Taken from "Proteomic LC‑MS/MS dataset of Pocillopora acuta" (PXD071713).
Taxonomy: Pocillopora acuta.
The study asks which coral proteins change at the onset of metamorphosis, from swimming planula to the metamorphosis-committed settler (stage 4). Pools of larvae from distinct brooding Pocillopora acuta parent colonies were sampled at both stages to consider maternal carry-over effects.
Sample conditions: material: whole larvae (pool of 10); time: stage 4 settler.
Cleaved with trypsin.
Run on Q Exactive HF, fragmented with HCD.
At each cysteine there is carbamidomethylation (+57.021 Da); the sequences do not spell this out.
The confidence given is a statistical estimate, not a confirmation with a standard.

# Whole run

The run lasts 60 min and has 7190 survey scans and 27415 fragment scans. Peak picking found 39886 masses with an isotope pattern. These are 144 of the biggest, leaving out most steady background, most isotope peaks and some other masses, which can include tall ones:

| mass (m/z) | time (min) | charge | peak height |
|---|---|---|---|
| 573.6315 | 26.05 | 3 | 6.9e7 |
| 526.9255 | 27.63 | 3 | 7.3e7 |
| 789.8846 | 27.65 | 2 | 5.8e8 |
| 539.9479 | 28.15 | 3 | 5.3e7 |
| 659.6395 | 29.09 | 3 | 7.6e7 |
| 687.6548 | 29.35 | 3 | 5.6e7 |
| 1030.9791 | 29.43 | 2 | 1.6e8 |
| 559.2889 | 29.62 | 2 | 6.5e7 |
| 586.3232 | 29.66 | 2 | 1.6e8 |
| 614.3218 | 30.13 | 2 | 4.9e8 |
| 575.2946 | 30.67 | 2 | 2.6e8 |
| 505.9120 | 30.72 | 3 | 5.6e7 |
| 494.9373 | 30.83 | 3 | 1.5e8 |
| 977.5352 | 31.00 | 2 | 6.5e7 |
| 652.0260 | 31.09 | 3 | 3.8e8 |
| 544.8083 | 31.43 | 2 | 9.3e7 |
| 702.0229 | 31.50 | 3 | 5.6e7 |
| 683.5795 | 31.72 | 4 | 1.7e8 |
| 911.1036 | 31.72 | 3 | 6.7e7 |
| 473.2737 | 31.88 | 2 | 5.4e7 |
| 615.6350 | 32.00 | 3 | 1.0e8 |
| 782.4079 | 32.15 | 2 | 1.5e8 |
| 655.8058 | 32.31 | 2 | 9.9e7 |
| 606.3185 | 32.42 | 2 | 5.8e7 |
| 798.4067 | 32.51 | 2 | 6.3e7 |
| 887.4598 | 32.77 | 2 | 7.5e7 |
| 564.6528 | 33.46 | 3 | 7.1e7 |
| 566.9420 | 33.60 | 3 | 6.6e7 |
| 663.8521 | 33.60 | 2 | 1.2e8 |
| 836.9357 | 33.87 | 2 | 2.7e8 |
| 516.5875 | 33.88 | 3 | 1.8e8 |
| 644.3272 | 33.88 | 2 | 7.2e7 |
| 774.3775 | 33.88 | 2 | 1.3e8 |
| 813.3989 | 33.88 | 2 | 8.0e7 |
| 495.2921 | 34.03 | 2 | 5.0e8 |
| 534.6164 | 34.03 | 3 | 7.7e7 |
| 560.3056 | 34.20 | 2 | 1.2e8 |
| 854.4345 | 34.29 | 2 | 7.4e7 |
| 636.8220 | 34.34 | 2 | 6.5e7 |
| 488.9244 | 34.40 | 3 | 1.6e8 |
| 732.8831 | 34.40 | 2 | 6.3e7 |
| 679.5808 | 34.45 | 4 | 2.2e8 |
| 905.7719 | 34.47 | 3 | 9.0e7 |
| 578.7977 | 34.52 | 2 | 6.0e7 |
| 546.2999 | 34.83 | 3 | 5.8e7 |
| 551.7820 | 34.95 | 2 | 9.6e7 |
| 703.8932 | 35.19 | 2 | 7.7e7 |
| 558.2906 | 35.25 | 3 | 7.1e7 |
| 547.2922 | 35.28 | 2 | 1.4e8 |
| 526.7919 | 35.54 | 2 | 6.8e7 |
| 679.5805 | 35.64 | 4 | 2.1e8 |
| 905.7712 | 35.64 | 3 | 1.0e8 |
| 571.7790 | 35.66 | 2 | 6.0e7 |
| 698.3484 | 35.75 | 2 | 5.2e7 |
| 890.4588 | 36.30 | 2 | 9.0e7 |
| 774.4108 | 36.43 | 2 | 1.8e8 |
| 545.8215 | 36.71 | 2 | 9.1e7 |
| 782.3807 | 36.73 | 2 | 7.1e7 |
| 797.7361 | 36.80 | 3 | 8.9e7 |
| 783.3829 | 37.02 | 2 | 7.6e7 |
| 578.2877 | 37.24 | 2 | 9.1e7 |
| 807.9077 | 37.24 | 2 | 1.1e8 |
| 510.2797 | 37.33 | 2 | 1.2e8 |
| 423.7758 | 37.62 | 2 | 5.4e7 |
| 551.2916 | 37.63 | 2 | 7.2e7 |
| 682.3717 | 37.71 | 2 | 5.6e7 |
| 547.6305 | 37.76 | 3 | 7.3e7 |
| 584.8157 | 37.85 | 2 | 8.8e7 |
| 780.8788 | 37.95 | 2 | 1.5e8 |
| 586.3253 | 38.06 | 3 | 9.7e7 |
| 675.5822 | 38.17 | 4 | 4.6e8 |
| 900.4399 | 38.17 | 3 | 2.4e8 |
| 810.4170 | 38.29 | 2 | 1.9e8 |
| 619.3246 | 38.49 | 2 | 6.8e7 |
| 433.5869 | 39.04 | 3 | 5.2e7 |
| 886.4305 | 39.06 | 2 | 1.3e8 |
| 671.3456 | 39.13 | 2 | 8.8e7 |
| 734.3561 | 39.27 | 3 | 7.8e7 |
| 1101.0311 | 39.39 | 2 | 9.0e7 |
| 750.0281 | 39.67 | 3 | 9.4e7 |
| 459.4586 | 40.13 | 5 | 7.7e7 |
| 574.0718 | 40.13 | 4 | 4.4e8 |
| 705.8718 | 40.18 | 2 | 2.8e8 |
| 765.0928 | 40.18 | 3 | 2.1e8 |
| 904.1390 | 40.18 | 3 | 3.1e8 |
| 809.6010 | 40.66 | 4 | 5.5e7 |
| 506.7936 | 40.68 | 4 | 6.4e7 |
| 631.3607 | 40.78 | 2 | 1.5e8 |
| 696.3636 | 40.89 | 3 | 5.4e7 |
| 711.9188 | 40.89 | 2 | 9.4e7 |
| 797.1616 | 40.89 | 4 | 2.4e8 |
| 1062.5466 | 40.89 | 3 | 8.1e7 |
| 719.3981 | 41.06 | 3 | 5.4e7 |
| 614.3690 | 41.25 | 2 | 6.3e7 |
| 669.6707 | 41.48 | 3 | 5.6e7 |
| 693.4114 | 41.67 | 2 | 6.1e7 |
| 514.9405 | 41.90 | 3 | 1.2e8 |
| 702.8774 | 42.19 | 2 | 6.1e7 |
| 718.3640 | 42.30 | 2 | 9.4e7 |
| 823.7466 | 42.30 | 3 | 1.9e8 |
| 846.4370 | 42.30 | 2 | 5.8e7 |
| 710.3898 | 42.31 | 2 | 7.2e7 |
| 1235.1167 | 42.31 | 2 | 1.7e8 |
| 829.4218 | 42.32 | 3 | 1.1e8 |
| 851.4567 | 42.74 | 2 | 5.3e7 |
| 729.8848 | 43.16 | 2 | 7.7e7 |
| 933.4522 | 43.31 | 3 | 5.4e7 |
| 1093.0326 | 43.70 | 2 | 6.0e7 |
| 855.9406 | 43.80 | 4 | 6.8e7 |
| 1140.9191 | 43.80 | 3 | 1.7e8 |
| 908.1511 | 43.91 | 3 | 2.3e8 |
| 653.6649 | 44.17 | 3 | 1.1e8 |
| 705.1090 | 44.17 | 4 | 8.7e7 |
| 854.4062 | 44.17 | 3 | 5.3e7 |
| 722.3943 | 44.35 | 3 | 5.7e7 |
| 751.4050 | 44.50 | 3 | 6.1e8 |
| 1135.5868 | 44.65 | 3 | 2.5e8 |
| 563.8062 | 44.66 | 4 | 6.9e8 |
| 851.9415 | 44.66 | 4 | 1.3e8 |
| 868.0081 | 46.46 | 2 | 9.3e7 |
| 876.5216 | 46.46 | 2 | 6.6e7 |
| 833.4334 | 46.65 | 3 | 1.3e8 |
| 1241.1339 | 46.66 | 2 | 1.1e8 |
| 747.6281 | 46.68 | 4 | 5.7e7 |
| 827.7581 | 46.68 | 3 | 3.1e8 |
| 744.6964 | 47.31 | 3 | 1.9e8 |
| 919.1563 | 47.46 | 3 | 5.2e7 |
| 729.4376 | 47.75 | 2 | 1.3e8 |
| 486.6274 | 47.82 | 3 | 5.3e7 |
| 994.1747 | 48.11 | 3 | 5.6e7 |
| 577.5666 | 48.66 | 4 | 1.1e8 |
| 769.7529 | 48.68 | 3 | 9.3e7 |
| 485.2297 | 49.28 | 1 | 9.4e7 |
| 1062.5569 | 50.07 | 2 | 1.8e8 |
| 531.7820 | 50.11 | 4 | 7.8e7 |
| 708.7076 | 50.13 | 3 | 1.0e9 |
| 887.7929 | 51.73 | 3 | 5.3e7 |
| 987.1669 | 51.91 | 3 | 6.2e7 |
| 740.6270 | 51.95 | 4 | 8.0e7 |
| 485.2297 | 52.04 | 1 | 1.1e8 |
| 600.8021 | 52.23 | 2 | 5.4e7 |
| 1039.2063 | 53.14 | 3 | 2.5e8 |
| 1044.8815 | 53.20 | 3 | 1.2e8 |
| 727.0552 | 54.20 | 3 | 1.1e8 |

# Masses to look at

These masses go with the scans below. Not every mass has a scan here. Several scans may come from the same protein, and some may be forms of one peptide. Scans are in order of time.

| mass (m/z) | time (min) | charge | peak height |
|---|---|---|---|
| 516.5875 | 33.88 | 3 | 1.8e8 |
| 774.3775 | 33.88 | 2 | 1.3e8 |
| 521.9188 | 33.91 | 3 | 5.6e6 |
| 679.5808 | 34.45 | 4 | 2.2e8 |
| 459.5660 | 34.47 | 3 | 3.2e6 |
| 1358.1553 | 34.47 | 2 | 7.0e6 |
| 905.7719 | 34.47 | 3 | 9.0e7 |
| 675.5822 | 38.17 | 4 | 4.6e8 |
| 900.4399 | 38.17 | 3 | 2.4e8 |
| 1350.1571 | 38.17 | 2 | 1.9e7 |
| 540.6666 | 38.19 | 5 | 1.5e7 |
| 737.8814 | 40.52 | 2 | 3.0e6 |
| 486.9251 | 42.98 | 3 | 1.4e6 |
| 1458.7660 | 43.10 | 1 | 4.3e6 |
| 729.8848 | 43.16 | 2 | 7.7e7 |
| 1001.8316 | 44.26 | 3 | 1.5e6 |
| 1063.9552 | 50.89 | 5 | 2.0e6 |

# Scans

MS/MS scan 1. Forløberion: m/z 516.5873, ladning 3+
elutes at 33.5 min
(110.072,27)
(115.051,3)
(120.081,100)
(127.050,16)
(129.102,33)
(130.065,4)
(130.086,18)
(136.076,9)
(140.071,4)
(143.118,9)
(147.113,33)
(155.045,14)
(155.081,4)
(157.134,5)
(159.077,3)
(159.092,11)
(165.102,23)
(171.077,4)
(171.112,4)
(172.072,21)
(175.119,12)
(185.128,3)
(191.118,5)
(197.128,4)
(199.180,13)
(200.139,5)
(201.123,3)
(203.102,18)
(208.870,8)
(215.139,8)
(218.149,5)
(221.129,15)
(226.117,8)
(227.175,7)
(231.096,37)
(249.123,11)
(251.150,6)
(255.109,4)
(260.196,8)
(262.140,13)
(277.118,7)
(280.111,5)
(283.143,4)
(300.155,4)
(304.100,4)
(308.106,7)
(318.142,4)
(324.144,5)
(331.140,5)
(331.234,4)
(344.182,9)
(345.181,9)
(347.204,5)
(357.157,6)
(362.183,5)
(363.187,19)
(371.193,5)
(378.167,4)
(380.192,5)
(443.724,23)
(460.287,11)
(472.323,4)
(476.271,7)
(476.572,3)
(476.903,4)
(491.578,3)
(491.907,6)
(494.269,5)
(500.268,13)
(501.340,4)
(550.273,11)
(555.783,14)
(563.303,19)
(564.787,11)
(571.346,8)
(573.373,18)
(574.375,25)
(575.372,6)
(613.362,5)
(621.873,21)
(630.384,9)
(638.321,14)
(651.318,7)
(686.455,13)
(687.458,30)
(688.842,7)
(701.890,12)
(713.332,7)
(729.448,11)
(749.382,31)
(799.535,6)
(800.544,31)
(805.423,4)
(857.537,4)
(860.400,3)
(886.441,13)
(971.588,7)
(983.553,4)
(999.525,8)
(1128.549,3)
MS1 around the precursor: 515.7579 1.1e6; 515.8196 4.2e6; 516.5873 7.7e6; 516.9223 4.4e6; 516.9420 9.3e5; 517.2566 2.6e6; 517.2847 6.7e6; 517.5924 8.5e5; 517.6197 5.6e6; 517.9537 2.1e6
Sequences that fit:
1. GNTFELHWSITDK: 99%
Fragment assignments: 147.113 y1; 262.140 y2; 363.187 y3; 476.271 y4; 563.303 y5; 749.382 y6; 886.441 y7; 443.724 y7++; 999.525 y8; 500.268 y8++; 564.787 y9++; 638.321 y10++; 688.842 y11++; 172.072 b2; 129.102 y1-H2O; 130.086 y1-NH3; 555.783 y9-H2O++; 155.045 b2-NH3; 255.109 b3-H2O; 362.183 int ELH-H2O; 378.167 int TFE; 380.192 int ELH; 110.072 Imm-H; 120.081 Imm-F; 159.092 Imm-W
Apparently also in the isolation window: TEIIILATR [z=2] - 175.119 y1; 231.096 b2; 344.182 b3; 347.204 y3; 460.287 y4; 573.373 y5; 686.455 y6; 799.535 y7

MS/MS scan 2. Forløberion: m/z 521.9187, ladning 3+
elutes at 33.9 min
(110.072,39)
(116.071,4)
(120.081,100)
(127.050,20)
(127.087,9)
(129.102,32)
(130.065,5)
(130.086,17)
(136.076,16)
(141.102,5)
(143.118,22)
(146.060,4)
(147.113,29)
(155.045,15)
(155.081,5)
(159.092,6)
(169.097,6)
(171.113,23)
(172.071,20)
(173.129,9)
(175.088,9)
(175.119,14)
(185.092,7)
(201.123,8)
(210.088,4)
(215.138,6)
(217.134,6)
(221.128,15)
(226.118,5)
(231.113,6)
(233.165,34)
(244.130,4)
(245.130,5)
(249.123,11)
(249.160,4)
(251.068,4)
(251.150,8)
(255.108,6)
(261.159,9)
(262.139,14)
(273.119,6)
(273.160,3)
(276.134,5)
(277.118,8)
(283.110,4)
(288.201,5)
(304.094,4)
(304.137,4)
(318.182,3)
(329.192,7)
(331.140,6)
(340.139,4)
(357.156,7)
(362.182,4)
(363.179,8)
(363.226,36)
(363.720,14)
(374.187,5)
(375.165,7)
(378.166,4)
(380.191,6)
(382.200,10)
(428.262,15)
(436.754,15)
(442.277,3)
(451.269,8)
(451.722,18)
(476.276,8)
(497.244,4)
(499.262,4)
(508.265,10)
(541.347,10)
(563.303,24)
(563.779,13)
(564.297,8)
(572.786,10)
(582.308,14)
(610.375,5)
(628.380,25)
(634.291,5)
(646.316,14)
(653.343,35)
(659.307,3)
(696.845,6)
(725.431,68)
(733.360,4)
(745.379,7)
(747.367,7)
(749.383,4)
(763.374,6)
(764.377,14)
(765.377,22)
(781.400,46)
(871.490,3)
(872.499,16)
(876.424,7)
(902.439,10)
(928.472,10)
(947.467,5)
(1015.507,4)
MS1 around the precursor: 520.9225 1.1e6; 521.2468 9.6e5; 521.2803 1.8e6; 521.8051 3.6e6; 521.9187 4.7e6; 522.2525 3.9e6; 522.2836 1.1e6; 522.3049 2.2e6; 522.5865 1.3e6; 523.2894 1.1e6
Relative to scan 1, this peptide measures about 15.99 Da heavier. The peaks in common include that scan's b2, y1, y2, y4 and y5. Moved by the same mass, divided by the ion's charge: that scan's y6 to 765.377, y7 to 902.439, y7++ to 451.722, y8 to 1015.507, y8++ to 508.265.
Sequences that fit:
1. GNTFELHW(+15.99)SITDK: 75%
Fragment assignments: 147.113 y1; 262.139 y2; 476.276 y4; 563.303 y5; 765.377 y6; 902.439 y7; 451.722 y7++; 1015.507 y8; 508.265 y8++; 572.786 y9++; 646.316 y10++; 696.845 y11++; 172.071 b2; 273.119 b3; 129.102 y1-H2O; 130.086 y1-NH3; 244.130 y2-H2O; 747.367 y6-H2O; 374.187 y6-H2O++; 499.262 y8-H2O++; 563.779 y9-H2O++; 155.045 b2-NH3; 255.108 b3-H2O; 362.182 int ELH-H2O; 378.166 int TFE; 380.191 int ELH; 110.072 Imm-H; 120.081 Imm-F; 159.092 Imm-W

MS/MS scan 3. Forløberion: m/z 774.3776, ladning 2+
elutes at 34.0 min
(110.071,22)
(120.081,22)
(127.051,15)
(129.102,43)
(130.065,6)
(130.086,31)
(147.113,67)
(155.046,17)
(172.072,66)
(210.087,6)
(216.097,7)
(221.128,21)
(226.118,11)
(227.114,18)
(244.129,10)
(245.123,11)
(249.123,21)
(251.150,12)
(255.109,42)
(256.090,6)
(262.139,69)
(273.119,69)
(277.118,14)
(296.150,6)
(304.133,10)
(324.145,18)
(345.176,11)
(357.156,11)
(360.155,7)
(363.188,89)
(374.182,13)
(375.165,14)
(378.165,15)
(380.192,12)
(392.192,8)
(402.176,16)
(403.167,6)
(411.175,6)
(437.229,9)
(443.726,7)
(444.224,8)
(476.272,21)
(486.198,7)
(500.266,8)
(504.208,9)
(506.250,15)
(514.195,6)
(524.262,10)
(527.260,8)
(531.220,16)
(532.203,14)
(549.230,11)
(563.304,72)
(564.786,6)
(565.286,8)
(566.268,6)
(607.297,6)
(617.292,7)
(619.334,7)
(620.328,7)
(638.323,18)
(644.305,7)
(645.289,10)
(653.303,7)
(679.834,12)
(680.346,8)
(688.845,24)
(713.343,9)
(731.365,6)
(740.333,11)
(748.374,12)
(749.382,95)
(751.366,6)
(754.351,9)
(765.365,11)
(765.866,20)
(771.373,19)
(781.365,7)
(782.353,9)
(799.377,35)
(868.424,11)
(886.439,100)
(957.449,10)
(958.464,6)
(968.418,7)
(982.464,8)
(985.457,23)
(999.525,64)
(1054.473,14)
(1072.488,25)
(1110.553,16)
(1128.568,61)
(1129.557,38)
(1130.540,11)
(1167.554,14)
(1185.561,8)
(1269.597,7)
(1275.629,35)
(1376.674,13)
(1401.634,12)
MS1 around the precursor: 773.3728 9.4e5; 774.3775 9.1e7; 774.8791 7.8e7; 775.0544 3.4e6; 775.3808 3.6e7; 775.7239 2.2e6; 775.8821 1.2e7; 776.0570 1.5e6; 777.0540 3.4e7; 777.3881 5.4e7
Same neutral mass as scan 1, at another charge and at about the same time. Shared peaks include scan 1's y6, y7, y7++, y8, y8++, y9++, y10++ and y11++.
Sequences that fit:
1. GNTFELHWSITDK: 99%
Fragment assignments: 147.113 y1; 262.139 y2; 363.188 y3; 476.272 y4; 563.304 y5; 749.382 y6; 886.439 y7; 443.726 y7++; 999.525 y8; 500.266 y8++; 1128.568 y9; 564.786 y9++; 1275.629 y10; 638.323 y10++; 1376.674 y11; 688.845 y11++; 172.072 b2; 273.119 b3; 549.230 b5; 799.377 b7; 985.457 b8; 1072.488 b9; 1185.561 b10; 1401.634 b12; 129.102 y1-H2O; 130.086 y1-NH3; 244.129 y2-H2O; 345.176 y3-H2O; 731.365 y6-H2O; 868.424 y7-H2O; 1110.553 y9-H2O; 679.834 y11-H2O++; 155.046 b2-NH3; 255.109 b3-H2O; 256.090 b3-NH3; 402.176 b4-H2O; 531.220 b5-H2O; 532.203 b5-NH3; 644.305 b6-H2O; 645.289 b6-NH3; 781.365 b7-H2O; 782.353 b7-NH3; 968.418 b8-NH3; 1054.473 b9-H2O; 1167.554 b10-H2O; 1269.597 b11-NH3; 245.123 a3; 771.373 a7; 765.365 p-H2O++; 765.866 p-NH3++; 216.097 int NT; 221.128 int TF-CO; 249.123 int TF; 251.150 int LH; 277.118 int FE; 296.150 int HW-CO; 324.145 int HW; 360.155 int TFE-H2O; 378.165 int TFE; 380.192 int ELH; 411.175 int HWS; 437.229 int LHW; 524.262 int LHWS; 527.260 int FELH; 566.268 int ELHW; 110.071 Imm-H; 120.081 Imm-F; 444.224 y7++ iso1; 565.286 y9++ iso1

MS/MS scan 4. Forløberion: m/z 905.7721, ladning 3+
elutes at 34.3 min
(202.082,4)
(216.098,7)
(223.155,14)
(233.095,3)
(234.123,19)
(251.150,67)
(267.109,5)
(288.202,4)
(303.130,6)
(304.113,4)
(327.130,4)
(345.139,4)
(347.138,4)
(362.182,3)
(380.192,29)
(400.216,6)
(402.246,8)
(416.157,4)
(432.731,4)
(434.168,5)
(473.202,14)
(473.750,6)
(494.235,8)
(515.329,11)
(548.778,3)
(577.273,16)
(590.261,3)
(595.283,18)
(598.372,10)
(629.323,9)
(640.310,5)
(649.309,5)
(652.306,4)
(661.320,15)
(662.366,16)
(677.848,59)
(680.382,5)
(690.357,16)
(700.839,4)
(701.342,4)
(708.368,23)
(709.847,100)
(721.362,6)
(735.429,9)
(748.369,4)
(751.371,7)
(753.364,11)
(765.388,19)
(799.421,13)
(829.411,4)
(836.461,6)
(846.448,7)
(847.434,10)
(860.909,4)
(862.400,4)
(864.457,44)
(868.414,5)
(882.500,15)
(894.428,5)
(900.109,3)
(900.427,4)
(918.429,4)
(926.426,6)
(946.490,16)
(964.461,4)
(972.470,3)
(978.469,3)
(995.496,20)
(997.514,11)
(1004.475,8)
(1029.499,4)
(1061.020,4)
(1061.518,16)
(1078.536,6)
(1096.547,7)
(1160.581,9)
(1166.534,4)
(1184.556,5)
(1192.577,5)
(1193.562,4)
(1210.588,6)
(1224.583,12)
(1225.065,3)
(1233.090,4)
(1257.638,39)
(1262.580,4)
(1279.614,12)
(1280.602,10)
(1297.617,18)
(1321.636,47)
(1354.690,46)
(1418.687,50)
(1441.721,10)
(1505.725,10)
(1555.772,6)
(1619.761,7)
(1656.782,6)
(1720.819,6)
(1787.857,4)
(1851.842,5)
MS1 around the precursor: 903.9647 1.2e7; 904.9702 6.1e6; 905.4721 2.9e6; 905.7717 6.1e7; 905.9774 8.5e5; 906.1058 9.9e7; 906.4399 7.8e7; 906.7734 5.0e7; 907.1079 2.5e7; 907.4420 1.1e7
Sequences that fit:
1. LHENTIGVMTNSPPYDFHM(+15.99)LNLR: 99%
Fragment assignments: 288.202 y2; 402.246 y3; 515.329 y4; 662.366 y5; 799.421 y6; 400.216 y6++; 946.490 y7; 473.750 y7++; 1061.518 y8; 1224.583 y9; 1321.636 y10; 661.320 y10++; 1418.687 y11; 709.847 y11++; 1505.725 y12; 753.364 y12++; 1619.761 y13; 1720.819 y14; 860.909 y14++; 1851.842 y15; 926.426 y15++; 1004.475 y17++; 1061.020 y18++; 1233.090 y21++; 251.150 b2; 380.192 b3; 494.235 b4; 595.283 b5; 708.368 b6; 765.388 b7; 864.457 b8; 432.731 b8++; 995.496 b9; 1096.547 b10; 548.778 b10++; 1210.588 b11; 1297.617 b12; 649.309 b12++; 735.429 y6-CH4SO; 997.514 y8-CH4SO; 1160.581 y9-CH4SO; 1257.638 y10-CH4SO; 629.323 y10-CH4SO++; 1354.690 y11-CH4SO; 677.848 y11-CH4SO++; 700.839 y11-H2O++; 1441.721 y12-CH4SO; 721.362 y12-CH4SO++; 1555.772 y13-CH4SO; 1787.857 y15-CH4SO; 894.428 y15-CH4SO++; 972.470 y17-CH4SO++; 362.182 b3-H2O; 577.273 b5-H2O; 690.357 b6-H2O; 748.369 b7-NH3; 846.448 b8-H2O; 847.434 b8-NH3; 978.469 b9-NH3; 1078.536 b10-H2O; 1192.577 b11-H2O; 1193.562 b11-NH3; 1279.614 b12-H2O; 1280.602 b12-NH3; 640.310 b12-H2O++; 1262.580 b22-NH3++; 223.155 a2; 836.461 a8; 202.082 int NS; 216.098 int NT; 233.095 int MT; 267.109 int HE; 303.130 int TNS; 327.130 int ENT-H2O; 345.139 int ENT; 347.138 int MTN; 434.168 int MTNS; 473.202 int PPYD; 701.342 y11-H2O++ iso1

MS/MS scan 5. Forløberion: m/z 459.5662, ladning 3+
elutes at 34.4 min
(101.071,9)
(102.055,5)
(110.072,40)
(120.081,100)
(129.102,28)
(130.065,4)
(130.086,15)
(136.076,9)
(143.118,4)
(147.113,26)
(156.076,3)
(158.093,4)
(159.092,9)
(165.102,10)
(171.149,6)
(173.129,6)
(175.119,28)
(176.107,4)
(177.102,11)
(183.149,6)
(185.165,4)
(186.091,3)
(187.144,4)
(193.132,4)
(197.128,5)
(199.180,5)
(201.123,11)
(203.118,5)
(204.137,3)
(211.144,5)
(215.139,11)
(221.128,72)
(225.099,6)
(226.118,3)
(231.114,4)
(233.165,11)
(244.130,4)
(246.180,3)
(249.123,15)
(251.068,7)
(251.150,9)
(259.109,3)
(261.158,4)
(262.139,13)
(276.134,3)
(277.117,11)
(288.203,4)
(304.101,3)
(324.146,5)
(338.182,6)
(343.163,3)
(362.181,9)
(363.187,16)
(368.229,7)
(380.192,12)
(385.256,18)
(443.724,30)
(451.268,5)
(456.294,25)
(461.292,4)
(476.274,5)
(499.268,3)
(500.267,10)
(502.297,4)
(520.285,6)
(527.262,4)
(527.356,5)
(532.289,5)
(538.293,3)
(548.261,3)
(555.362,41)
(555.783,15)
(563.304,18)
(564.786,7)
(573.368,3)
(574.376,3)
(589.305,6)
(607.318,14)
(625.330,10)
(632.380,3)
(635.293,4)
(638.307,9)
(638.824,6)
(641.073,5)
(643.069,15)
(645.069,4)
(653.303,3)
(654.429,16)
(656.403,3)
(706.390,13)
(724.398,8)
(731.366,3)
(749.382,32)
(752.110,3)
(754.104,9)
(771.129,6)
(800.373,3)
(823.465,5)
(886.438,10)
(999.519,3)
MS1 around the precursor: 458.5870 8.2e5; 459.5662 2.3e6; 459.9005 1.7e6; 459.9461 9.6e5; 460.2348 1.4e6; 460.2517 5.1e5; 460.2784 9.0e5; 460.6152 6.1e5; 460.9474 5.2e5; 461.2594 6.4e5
Compared with scan 1, this peptide measures about 171.06 Da lighter. Recurring here: scan 1's y4, y5, y6, y7, y7++, y8, y8++ and y9++.
Sequences that fit:
1. TFELHWSITDK: 99%
Fragment assignments: 147.113 y1; 262.139 y2; 363.187 y3; 476.274 y4; 563.304 y5; 749.382 y6; 886.438 y7; 443.724 y7++; 999.519 y8; 500.267 y8++; 564.786 y9++; 249.123 b2; 129.102 y1-H2O; 130.086 y1-NH3; 244.130 y2-H2O; 731.366 y6-H2O; 555.783 y9-H2O++; 231.114 b2-H2O; 221.128 a2; 173.129 int SI-CO; 187.144 int IT-CO; 197.128 int IT-H2O; 201.123 int SI; 215.139 int IT; 251.150 int LH; 259.109 int FE-H2O; 277.117 int FE; 324.146 int HW; 362.181 int ELH-H2O; 380.192 int ELH; 527.262 int FELH; 102.055 Imm-E; 110.072 Imm-H; 120.081 Imm-F; 159.092 Imm-W

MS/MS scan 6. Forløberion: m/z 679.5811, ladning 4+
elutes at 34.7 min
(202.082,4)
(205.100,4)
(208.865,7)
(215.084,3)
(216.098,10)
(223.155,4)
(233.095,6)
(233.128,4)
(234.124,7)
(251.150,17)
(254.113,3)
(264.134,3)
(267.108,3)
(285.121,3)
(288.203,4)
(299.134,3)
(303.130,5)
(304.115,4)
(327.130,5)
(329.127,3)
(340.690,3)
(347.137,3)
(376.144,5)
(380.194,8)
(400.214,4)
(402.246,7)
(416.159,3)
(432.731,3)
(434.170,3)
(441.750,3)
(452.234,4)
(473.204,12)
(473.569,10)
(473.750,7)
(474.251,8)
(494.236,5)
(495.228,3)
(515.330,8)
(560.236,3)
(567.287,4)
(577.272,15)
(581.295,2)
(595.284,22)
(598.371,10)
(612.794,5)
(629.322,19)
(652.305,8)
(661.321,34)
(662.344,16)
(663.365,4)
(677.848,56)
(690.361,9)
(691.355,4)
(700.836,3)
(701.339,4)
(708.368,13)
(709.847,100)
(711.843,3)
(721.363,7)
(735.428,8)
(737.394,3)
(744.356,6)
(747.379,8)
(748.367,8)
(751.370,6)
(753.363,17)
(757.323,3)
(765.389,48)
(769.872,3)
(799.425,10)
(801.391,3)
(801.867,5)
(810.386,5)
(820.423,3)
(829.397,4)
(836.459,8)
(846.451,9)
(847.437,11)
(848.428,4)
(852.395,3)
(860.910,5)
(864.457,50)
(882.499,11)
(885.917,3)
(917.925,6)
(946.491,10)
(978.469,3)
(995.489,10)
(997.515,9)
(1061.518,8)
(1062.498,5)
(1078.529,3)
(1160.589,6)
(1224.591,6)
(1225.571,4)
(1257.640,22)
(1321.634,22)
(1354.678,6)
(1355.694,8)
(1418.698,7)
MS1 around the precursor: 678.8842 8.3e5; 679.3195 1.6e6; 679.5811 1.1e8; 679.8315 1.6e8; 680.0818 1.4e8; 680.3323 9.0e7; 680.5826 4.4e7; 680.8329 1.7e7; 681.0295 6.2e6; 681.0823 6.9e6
The same neutral mass as scan 4, in a different charge state and at about the same time. Shared peaks include that scan's y8, y9, y10, y10++, y11, y11++, y12++ and y14++.
Sequences that fit:
1. LHENTIGVMTNSPPYDFHM(+15.99)LNLR: 99%
Fragment assignments: 288.203 y2; 402.246 y3; 515.330 y4; 799.425 y6; 400.214 y6++; 946.491 y7; 473.750 y7++; 1061.518 y8; 1224.591 y9; 612.794 y9++; 1321.634 y10; 661.321 y10++; 1418.698 y11; 709.847 y11++; 473.569 y11+++; 753.363 y12++; 810.386 y13++; 860.910 y14++; 251.150 b2; 380.194 b3; 494.236 b4; 595.284 b5; 708.368 b6; 765.389 b7; 864.457 b8; 432.731 b8++; 995.489 b9; 598.371 y5-CH4SO; 735.428 y6-CH4SO; 882.499 y7-CH4SO; 441.750 y7-CH4SO++; 997.515 y8-CH4SO; 1160.589 y9-CH4SO; 1257.640 y10-CH4SO; 629.322 y10-CH4SO++; 677.848 y11-CH4SO++; 700.836 y11-H2O++; 701.339 y11-NH3++; 721.363 y12-CH4SO++; 744.356 y12-H2O++; 801.867 y13-NH3++; 852.395 y14-NH3++; 577.272 b5-H2O; 690.361 b6-H2O; 747.379 b7-H2O; 748.367 b7-NH3; 846.451 b8-H2O; 847.437 b8-NH3; 978.469 b9-NH3; 1078.529 b10-H2O; 223.155 a2; 567.287 a5; 737.394 a7; 836.459 a8; 202.082 int NS; 205.100 int MT-CO; 215.084 int MT-H2O; 216.098 int NT; 233.095 int MT; 267.108 int HE; 285.121 int TNS-H2O; 299.134 int NSP; 303.130 int TNS; 329.127 int MTN-H2O; 347.137 int MTN; 434.170 int MTNS; 473.204 int PPYD; 474.251 y7++ iso1

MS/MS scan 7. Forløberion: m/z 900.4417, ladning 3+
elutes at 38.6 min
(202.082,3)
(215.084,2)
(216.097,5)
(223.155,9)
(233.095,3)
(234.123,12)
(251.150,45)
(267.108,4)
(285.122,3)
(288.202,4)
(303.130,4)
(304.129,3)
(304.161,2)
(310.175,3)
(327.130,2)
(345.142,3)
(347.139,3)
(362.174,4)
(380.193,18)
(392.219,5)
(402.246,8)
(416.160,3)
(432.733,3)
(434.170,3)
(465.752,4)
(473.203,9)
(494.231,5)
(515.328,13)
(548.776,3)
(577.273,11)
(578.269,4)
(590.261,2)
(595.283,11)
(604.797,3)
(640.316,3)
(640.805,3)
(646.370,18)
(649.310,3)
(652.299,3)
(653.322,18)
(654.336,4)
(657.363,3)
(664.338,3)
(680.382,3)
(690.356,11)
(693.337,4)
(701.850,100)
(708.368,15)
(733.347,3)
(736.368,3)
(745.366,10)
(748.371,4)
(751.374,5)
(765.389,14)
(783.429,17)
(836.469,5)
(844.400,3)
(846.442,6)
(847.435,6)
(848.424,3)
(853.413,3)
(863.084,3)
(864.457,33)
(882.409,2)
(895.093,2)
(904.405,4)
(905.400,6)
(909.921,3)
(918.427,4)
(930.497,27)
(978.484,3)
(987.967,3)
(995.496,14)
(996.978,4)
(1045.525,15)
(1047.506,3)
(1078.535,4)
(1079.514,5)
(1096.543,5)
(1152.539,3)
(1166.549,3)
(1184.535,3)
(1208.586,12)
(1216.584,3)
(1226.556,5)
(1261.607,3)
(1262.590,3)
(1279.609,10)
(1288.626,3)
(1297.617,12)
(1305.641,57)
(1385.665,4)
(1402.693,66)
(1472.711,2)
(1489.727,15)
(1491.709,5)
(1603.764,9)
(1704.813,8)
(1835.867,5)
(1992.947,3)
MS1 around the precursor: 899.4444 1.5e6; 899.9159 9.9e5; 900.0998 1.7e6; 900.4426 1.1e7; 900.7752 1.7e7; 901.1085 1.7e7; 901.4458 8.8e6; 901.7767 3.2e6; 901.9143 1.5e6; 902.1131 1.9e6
Compared with scan 4, the neutral mass is about 15.99 Da lighter. The peaks in common include that scan's b9, b10, b10++, b12, b12++, y2, y3 and y4. Moved by the same mass, divided by the ion's charge: that scan's y5 to 646.370, y6 to 783.429, y6++ to 392.219, y7 to 930.497, y7++ to 465.752.
Sequences that fit:
1. LHENTIGVMTNSPPYDFHMLNLR: 99%
Fragment assignments: 288.202 y2; 402.246 y3; 515.328 y4; 646.370 y5; 783.429 y6; 392.219 y6++; 930.497 y7; 465.752 y7++; 1045.525 y8; 1208.586 y9; 604.797 y9++; 1305.641 y10; 653.322 y10++; 1402.693 y11; 701.850 y11++; 1489.727 y12; 745.366 y12++; 1603.764 y13; 1704.813 y14; 1835.867 y15; 918.427 y15++; 251.150 b2; 380.193 b3; 494.231 b4; 595.283 b5; 708.368 b6; 765.389 b7; 864.457 b8; 432.733 b8++; 995.496 b9; 1096.543 b10; 548.776 b10++; 1297.617 b12; 649.310 b12++; 1385.665 y11-NH3; 693.337 y11-NH3++; 1472.711 y12-NH3; 844.400 y14-NH3++; 909.921 y15-NH3++; 987.967 y17-NH3++; 577.273 b5-H2O; 690.356 b6-H2O; 846.442 b8-H2O; 847.435 b8-NH3; 1078.535 b10-H2O; 1079.514 b10-NH3; 1279.609 b12-H2O; 640.805 b12-NH3++; 223.155 a2; 202.082 int NS; 215.084 int MT-H2O; 216.097 int NT; 233.095 int MT; 267.108 int HE; 285.122 int TNS-H2O; 303.130 int TNS; 327.130 int ENT-H2O; 345.142 int ENT; 347.139 int MTN; 434.170 int MTNS; 473.203 int PPYD

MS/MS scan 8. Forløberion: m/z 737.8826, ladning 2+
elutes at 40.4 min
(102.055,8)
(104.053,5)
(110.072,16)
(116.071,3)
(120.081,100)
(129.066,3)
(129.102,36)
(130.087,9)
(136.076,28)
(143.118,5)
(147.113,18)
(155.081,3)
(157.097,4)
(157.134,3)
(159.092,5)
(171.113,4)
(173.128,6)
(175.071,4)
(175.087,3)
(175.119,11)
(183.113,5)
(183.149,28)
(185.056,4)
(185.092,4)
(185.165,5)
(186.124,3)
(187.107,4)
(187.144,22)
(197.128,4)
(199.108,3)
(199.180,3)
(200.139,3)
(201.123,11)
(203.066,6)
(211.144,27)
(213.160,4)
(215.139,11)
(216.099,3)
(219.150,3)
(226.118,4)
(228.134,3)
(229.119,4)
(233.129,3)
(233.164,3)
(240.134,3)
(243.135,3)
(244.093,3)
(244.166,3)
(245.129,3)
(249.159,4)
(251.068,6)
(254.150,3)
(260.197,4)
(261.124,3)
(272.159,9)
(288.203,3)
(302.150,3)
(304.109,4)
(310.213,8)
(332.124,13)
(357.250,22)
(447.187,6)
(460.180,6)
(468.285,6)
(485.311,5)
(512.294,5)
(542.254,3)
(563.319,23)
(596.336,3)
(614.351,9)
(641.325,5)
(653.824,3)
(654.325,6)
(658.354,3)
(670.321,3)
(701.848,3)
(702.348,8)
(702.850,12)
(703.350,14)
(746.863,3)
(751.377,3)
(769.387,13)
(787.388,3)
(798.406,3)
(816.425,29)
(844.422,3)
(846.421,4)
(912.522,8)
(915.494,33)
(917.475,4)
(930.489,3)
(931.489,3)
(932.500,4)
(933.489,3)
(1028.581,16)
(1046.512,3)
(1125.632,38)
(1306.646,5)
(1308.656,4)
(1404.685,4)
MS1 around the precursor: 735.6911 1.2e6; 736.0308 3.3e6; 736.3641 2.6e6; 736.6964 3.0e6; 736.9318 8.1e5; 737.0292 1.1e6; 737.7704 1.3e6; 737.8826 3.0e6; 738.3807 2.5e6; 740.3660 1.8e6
Sequences that fit:
1. DSFPLVW(+15.99)EQPLK: 90%
Fragment assignments: 147.113 y1; 260.197 y2; 357.250 y3; 485.311 y4; 614.351 y5; 816.425 y6; 915.494 y7; 1028.581 y8; 1125.632 y9; 563.319 y9++; 203.066 b2; 447.187 b4; 129.102 y1-H2O; 130.087 y1-NH3; 468.285 y4-NH3; 596.336 y5-H2O; 185.056 b2-H2O; 332.124 b3-H2O; 641.325 b6-H2O; 175.071 a2; 183.149 int PL-CO; 185.165 int LV-CO; 211.144 int PL; 213.160 int LV; 226.118 int QP; 245.129 int FP; 302.150 int VW(+15.99); 310.213 int PLV; 460.180 int W(+15.99)EQ; 769.387 int PLVW(+15.99)EQ; 102.055 Imm-E; 120.081 Imm-F; 159.092 Imm-W

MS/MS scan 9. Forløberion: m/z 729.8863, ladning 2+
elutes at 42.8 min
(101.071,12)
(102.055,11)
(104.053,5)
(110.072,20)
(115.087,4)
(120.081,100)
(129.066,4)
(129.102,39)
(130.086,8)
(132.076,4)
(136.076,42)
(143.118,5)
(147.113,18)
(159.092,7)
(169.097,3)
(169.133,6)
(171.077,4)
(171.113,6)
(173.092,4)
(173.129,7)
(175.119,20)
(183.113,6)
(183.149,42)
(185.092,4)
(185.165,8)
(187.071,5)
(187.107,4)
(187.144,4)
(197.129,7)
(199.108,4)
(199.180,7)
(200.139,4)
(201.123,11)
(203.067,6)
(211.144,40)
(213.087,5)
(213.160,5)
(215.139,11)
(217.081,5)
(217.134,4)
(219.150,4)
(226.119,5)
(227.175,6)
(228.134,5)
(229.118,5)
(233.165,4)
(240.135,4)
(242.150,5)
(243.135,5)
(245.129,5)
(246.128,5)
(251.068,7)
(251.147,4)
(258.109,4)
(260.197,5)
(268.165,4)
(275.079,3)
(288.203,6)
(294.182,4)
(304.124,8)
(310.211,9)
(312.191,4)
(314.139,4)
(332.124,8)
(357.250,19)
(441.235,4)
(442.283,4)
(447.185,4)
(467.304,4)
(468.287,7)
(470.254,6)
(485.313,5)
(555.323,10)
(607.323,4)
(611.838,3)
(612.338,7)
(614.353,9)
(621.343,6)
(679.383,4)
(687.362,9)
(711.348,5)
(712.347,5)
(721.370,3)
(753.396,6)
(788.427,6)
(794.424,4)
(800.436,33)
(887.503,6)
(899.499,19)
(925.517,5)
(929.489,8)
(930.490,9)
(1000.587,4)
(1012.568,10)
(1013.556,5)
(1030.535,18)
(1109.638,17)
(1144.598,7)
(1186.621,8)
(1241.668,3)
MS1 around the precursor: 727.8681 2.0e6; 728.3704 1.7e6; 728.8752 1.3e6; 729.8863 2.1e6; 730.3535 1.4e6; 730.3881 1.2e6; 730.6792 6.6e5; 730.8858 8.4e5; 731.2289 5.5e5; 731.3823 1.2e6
Compared with scan 8, this peptide measures about 15.99 Da lighter. Recurring here: scan 8's b2, b4, y1, y2, y3, y4 and y5. Shifted by that mass, divided by the ion's charge: scan 8's y6 to 800.436, y7 to 899.499, y9 to 1109.638, y9++ to 555.323.
Sequences that fit:
1. DSFPLVWEQPLK: 99%
Fragment assignments: 147.113 y1; 260.197 y2; 357.250 y3; 485.313 y4; 614.353 y5; 800.436 y6; 899.499 y7; 1109.638 y9; 555.323 y9++; 203.067 b2; 447.185 b4; 129.102 y1-H2O; 130.086 y1-NH3; 468.287 y4-NH3; 332.124 b3-H2O; 721.370 p-NH3++; 310.211 int PLV; 753.396 int PLVWEQ; 101.071 Imm-Q; 102.055 Imm-E; 120.081 Imm-F; 159.092 Imm-W

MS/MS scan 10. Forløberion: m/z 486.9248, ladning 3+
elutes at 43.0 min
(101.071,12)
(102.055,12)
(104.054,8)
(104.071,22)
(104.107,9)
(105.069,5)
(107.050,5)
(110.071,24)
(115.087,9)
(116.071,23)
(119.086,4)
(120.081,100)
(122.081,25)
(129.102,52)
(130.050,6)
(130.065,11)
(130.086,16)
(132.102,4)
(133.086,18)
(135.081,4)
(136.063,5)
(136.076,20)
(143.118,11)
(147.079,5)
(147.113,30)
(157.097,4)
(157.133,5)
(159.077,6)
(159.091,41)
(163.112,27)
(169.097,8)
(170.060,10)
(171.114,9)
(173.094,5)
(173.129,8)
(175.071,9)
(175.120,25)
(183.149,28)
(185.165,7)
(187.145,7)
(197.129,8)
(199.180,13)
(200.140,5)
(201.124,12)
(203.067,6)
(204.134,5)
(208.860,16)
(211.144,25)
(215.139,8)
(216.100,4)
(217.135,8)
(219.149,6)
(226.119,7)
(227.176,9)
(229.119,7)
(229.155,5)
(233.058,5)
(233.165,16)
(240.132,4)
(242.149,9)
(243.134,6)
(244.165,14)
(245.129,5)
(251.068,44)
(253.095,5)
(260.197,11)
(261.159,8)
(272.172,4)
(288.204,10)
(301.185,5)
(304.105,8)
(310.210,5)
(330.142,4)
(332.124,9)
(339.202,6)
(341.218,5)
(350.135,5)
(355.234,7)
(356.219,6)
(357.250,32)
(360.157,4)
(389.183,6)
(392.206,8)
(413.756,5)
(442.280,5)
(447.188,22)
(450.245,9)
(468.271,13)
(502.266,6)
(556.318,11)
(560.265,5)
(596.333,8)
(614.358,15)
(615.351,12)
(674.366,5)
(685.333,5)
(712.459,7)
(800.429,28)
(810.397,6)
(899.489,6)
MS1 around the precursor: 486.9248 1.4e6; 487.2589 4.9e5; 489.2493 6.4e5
Same neutral mass as scan 9, at another charge and at about the same time. Shared peaks include scan 9's b2, b4, y1, y2, y3, y5, y6 and y7.
Sequences that fit:
1. DSFPLVWEQPLK: 99%
Fragment assignments: 147.113 y1; 260.197 y2; 357.250 y3; 614.358 y5; 800.429 y6; 899.489 y7; 203.067 b2; 350.135 b3; 447.188 b4; 560.265 b5; 129.102 y1-H2O; 130.086 y1-NH3; 596.333 y5-H2O; 392.206 y6-NH3++; 332.124 b3-H2O; 175.071 a2; 310.210 int PLV; 339.202 int QPL; 101.071 Imm-Q; 102.055 Imm-E; 120.081 Imm-F; 159.091 Imm-W

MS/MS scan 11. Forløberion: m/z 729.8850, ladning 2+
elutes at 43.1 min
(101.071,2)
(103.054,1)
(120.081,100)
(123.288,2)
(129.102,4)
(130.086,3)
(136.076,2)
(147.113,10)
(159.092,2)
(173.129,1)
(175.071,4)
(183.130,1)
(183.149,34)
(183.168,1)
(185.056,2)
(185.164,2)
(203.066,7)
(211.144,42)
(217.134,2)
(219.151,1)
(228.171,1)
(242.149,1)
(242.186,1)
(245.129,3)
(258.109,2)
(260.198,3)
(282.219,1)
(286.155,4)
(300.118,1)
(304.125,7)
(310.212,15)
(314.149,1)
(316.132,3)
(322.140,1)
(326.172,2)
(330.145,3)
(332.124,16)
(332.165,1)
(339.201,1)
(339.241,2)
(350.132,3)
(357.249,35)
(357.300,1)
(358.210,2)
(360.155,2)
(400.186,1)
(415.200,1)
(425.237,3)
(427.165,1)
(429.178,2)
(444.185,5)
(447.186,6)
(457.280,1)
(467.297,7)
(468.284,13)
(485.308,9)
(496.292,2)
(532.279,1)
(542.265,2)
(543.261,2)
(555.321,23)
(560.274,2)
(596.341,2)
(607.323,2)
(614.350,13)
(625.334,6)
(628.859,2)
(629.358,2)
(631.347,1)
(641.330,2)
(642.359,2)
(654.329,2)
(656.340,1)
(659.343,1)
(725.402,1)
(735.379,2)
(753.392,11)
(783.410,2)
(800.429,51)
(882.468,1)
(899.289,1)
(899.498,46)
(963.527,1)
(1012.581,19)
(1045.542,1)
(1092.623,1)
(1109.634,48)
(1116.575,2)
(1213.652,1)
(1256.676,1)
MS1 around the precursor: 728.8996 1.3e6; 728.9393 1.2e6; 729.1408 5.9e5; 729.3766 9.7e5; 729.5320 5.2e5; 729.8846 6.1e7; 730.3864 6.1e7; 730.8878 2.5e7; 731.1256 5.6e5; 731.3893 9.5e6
The same precursor as scan 9 and at about the same time. Recurring here: scan 9's y2, y3, y4, y5, y6, y7, y9 and y9++.
Sequences that fit:
1. DSFPLVWEQPLK: 99%
Fragment assignments: 147.113 y1; 260.198 y2; 357.249 y3; 485.308 y4; 614.350 y5; 800.429 y6; 899.498 y7; 1012.581 y8; 1109.634 y9; 555.321 y9++; 628.859 y10++; 203.066 b2; 350.132 b3; 447.186 b4; 560.274 b5; 659.343 b6; 129.102 y1-H2O; 130.086 y1-NH3; 242.186 y2-H2O; 339.241 y3-H2O; 467.297 y4-H2O; 468.284 y4-NH3; 596.341 y5-H2O; 783.410 y6-NH3; 882.468 y7-NH3; 185.056 b2-H2O; 332.124 b3-H2O; 429.178 b4-H2O; 542.265 b5-H2O; 641.330 b6-H2O; 175.071 a2; 322.140 a3; 532.279 a5; 631.347 a6; 183.149 int PL-CO; 211.144 int PL; 217.134 int FP-CO; 245.129 int FP; 258.109 int EQ; 286.155 int VW; 310.212 int PLV; 316.132 int WE; 339.201 int QPL; 358.210 int FPL; 415.200 int VWE; 444.185 int WEQ; 457.280 int FPLV; 496.292 int PLVW; 625.334 int PLVWE; 753.392 int PLVWEQ; 101.071 Imm-Q; 120.081 Imm-F; 159.092 Imm-W; 629.358 y10++ iso1

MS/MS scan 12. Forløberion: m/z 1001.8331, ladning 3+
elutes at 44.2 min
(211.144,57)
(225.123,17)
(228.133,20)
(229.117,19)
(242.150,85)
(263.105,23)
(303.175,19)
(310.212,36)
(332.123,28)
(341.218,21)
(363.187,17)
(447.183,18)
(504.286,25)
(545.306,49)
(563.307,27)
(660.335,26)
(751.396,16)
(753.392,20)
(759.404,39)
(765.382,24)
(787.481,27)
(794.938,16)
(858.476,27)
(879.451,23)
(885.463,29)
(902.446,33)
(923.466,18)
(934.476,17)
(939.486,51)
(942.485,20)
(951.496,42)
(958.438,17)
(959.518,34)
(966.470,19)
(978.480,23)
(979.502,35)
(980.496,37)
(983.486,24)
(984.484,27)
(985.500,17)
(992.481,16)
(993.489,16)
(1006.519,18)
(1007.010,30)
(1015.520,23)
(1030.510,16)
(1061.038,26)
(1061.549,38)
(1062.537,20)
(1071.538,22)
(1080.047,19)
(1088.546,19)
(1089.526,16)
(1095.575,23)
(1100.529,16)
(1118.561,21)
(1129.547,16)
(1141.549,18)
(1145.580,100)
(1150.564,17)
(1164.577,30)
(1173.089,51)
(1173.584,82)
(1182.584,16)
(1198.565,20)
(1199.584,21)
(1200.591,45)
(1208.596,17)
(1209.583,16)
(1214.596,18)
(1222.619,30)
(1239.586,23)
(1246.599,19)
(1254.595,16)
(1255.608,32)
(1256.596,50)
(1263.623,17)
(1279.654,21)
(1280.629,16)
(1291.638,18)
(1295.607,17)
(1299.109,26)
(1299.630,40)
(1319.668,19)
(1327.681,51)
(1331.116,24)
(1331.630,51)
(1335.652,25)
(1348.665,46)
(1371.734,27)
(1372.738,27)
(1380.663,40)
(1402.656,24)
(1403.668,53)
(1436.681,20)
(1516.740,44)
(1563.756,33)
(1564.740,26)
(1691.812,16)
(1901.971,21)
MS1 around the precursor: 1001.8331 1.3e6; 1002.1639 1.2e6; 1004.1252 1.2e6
Against scan 9, this peptide measures about 1544.72 Da heavier. The peaks in common include that scan's b4. Shifted by that mass, divided by the ion's charge: that scan's y1 to 1691.812 (y14 here), y3 to 1901.971 (y16 here), y9++ to 1327.681 (y22++ here).
Sequences that fit:
1. DSFPLVWEQPLKGNTFELHW(+15.99)SITDK: 75%
Fragment assignments: 363.187 y3; 563.307 y5; 765.382 y6; 902.446 y7; 1015.520 y8; 1291.638 y10; 1563.756 y13; 1691.812 y14; 1901.971 y16; 951.496 y16++; 1080.047 y18++; 1173.089 y19++; 1222.619 y20++; 1327.681 y22++; 885.463 y22+++; 447.183 b4; 1199.584 b10; 942.485 y16-H2O++; 1006.519 y17-H2O++; 1007.010 y17-NH3++; 1071.538 y18-NH3++; 1164.577 y19-NH3++; 332.123 b3-H2O; 1295.607 b11-NH3; 1255.608 b21-H2O++; 310.212 int PLV; 753.392 int PLVWEQ; 1173.584 y19++ iso1

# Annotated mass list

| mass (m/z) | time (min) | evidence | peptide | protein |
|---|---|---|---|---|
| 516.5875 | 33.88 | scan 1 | GNTFELHWSITDK | Choloylglycine hydrolase/NAAA C-terminal domain-containing protein (A0AAU9XLW7) |
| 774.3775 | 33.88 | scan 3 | GNTFELHWSITDK | Choloylglycine hydrolase/NAAA C-terminal domain-containing protein (A0AAU9XLW7) |
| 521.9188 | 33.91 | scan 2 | GNTFELHW(+15.99)SITDK (uncertain) | Choloylglycine hydrolase/NAAA C-terminal domain-containing protein (A0AAU9XLW7), if the peptide is right |
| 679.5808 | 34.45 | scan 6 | LHENTIGVMTNSPPYDFHM(+15.99)LNLR | Choloylglycine hydrolase/NAAA C-terminal domain-containing protein (A0AAU9XLW7) |
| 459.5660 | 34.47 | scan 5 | TFELHWSITDK | Choloylglycine hydrolase/NAAA C-terminal domain-containing protein (A0AAU9XLW7) |
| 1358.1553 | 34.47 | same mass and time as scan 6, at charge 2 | LHENTIGVMTNSPPYDFHM(+15.99)LNLR | Choloylglycine hydrolase/NAAA C-terminal domain-containing protein (A0AAU9XLW7) |
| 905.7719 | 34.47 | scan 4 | LHENTIGVMTNSPPYDFHM(+15.99)LNLR | Choloylglycine hydrolase/NAAA C-terminal domain-containing protein (A0AAU9XLW7) |
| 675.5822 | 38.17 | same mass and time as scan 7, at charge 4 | LHENTIGVMTNSPPYDFHMLNLR | Choloylglycine hydrolase/NAAA C-terminal domain-containing protein (A0AAU9XLW7) |
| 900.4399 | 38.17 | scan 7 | LHENTIGVMTNSPPYDFHMLNLR | Choloylglycine hydrolase/NAAA C-terminal domain-containing protein (A0AAU9XLW7) |
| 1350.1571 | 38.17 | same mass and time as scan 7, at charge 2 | LHENTIGVMTNSPPYDFHMLNLR | Choloylglycine hydrolase/NAAA C-terminal domain-containing protein (A0AAU9XLW7) |
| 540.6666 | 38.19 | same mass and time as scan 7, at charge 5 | LHENTIGVMTNSPPYDFHMLNLR | Choloylglycine hydrolase/NAAA C-terminal domain-containing protein (A0AAU9XLW7) |
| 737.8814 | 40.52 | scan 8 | DSFPLVW(+15.99)EQPLK | Choloylglycine hydrolase/NAAA C-terminal domain-containing protein (A0AAU9XLW7) |
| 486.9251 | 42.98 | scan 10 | DSFPLVWEQPLK | Choloylglycine hydrolase/NAAA C-terminal domain-containing protein (A0AAU9XLW7) |
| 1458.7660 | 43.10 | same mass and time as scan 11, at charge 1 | DSFPLVWEQPLK | Choloylglycine hydrolase/NAAA C-terminal domain-containing protein (A0AAU9XLW7) |
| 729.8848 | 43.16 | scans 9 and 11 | DSFPLVWEQPLK | Choloylglycine hydrolase/NAAA C-terminal domain-containing protein (A0AAU9XLW7) |
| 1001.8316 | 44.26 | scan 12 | DSFPLVWEQPLKGNTFELHW(+15.99)SITDK (uncertain) | Choloylglycine hydrolase/NAAA C-terminal domain-containing protein (A0AAU9XLW7), if the peptide is right |
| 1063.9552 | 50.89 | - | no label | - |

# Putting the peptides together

- Scans 1, 3, 4, 5, 6, 7, 8, 9, 10 and 11: 4 peptides of Choloylglycine hydrolase/NAAA C-terminal domain-containing protein (PMEA_00025238, A0AAU9XLW7, Pocillopora meandrina). These scans cover residues 152-176 and 192-214 of its 370 residues. Scans 2 and 12 may belong here too.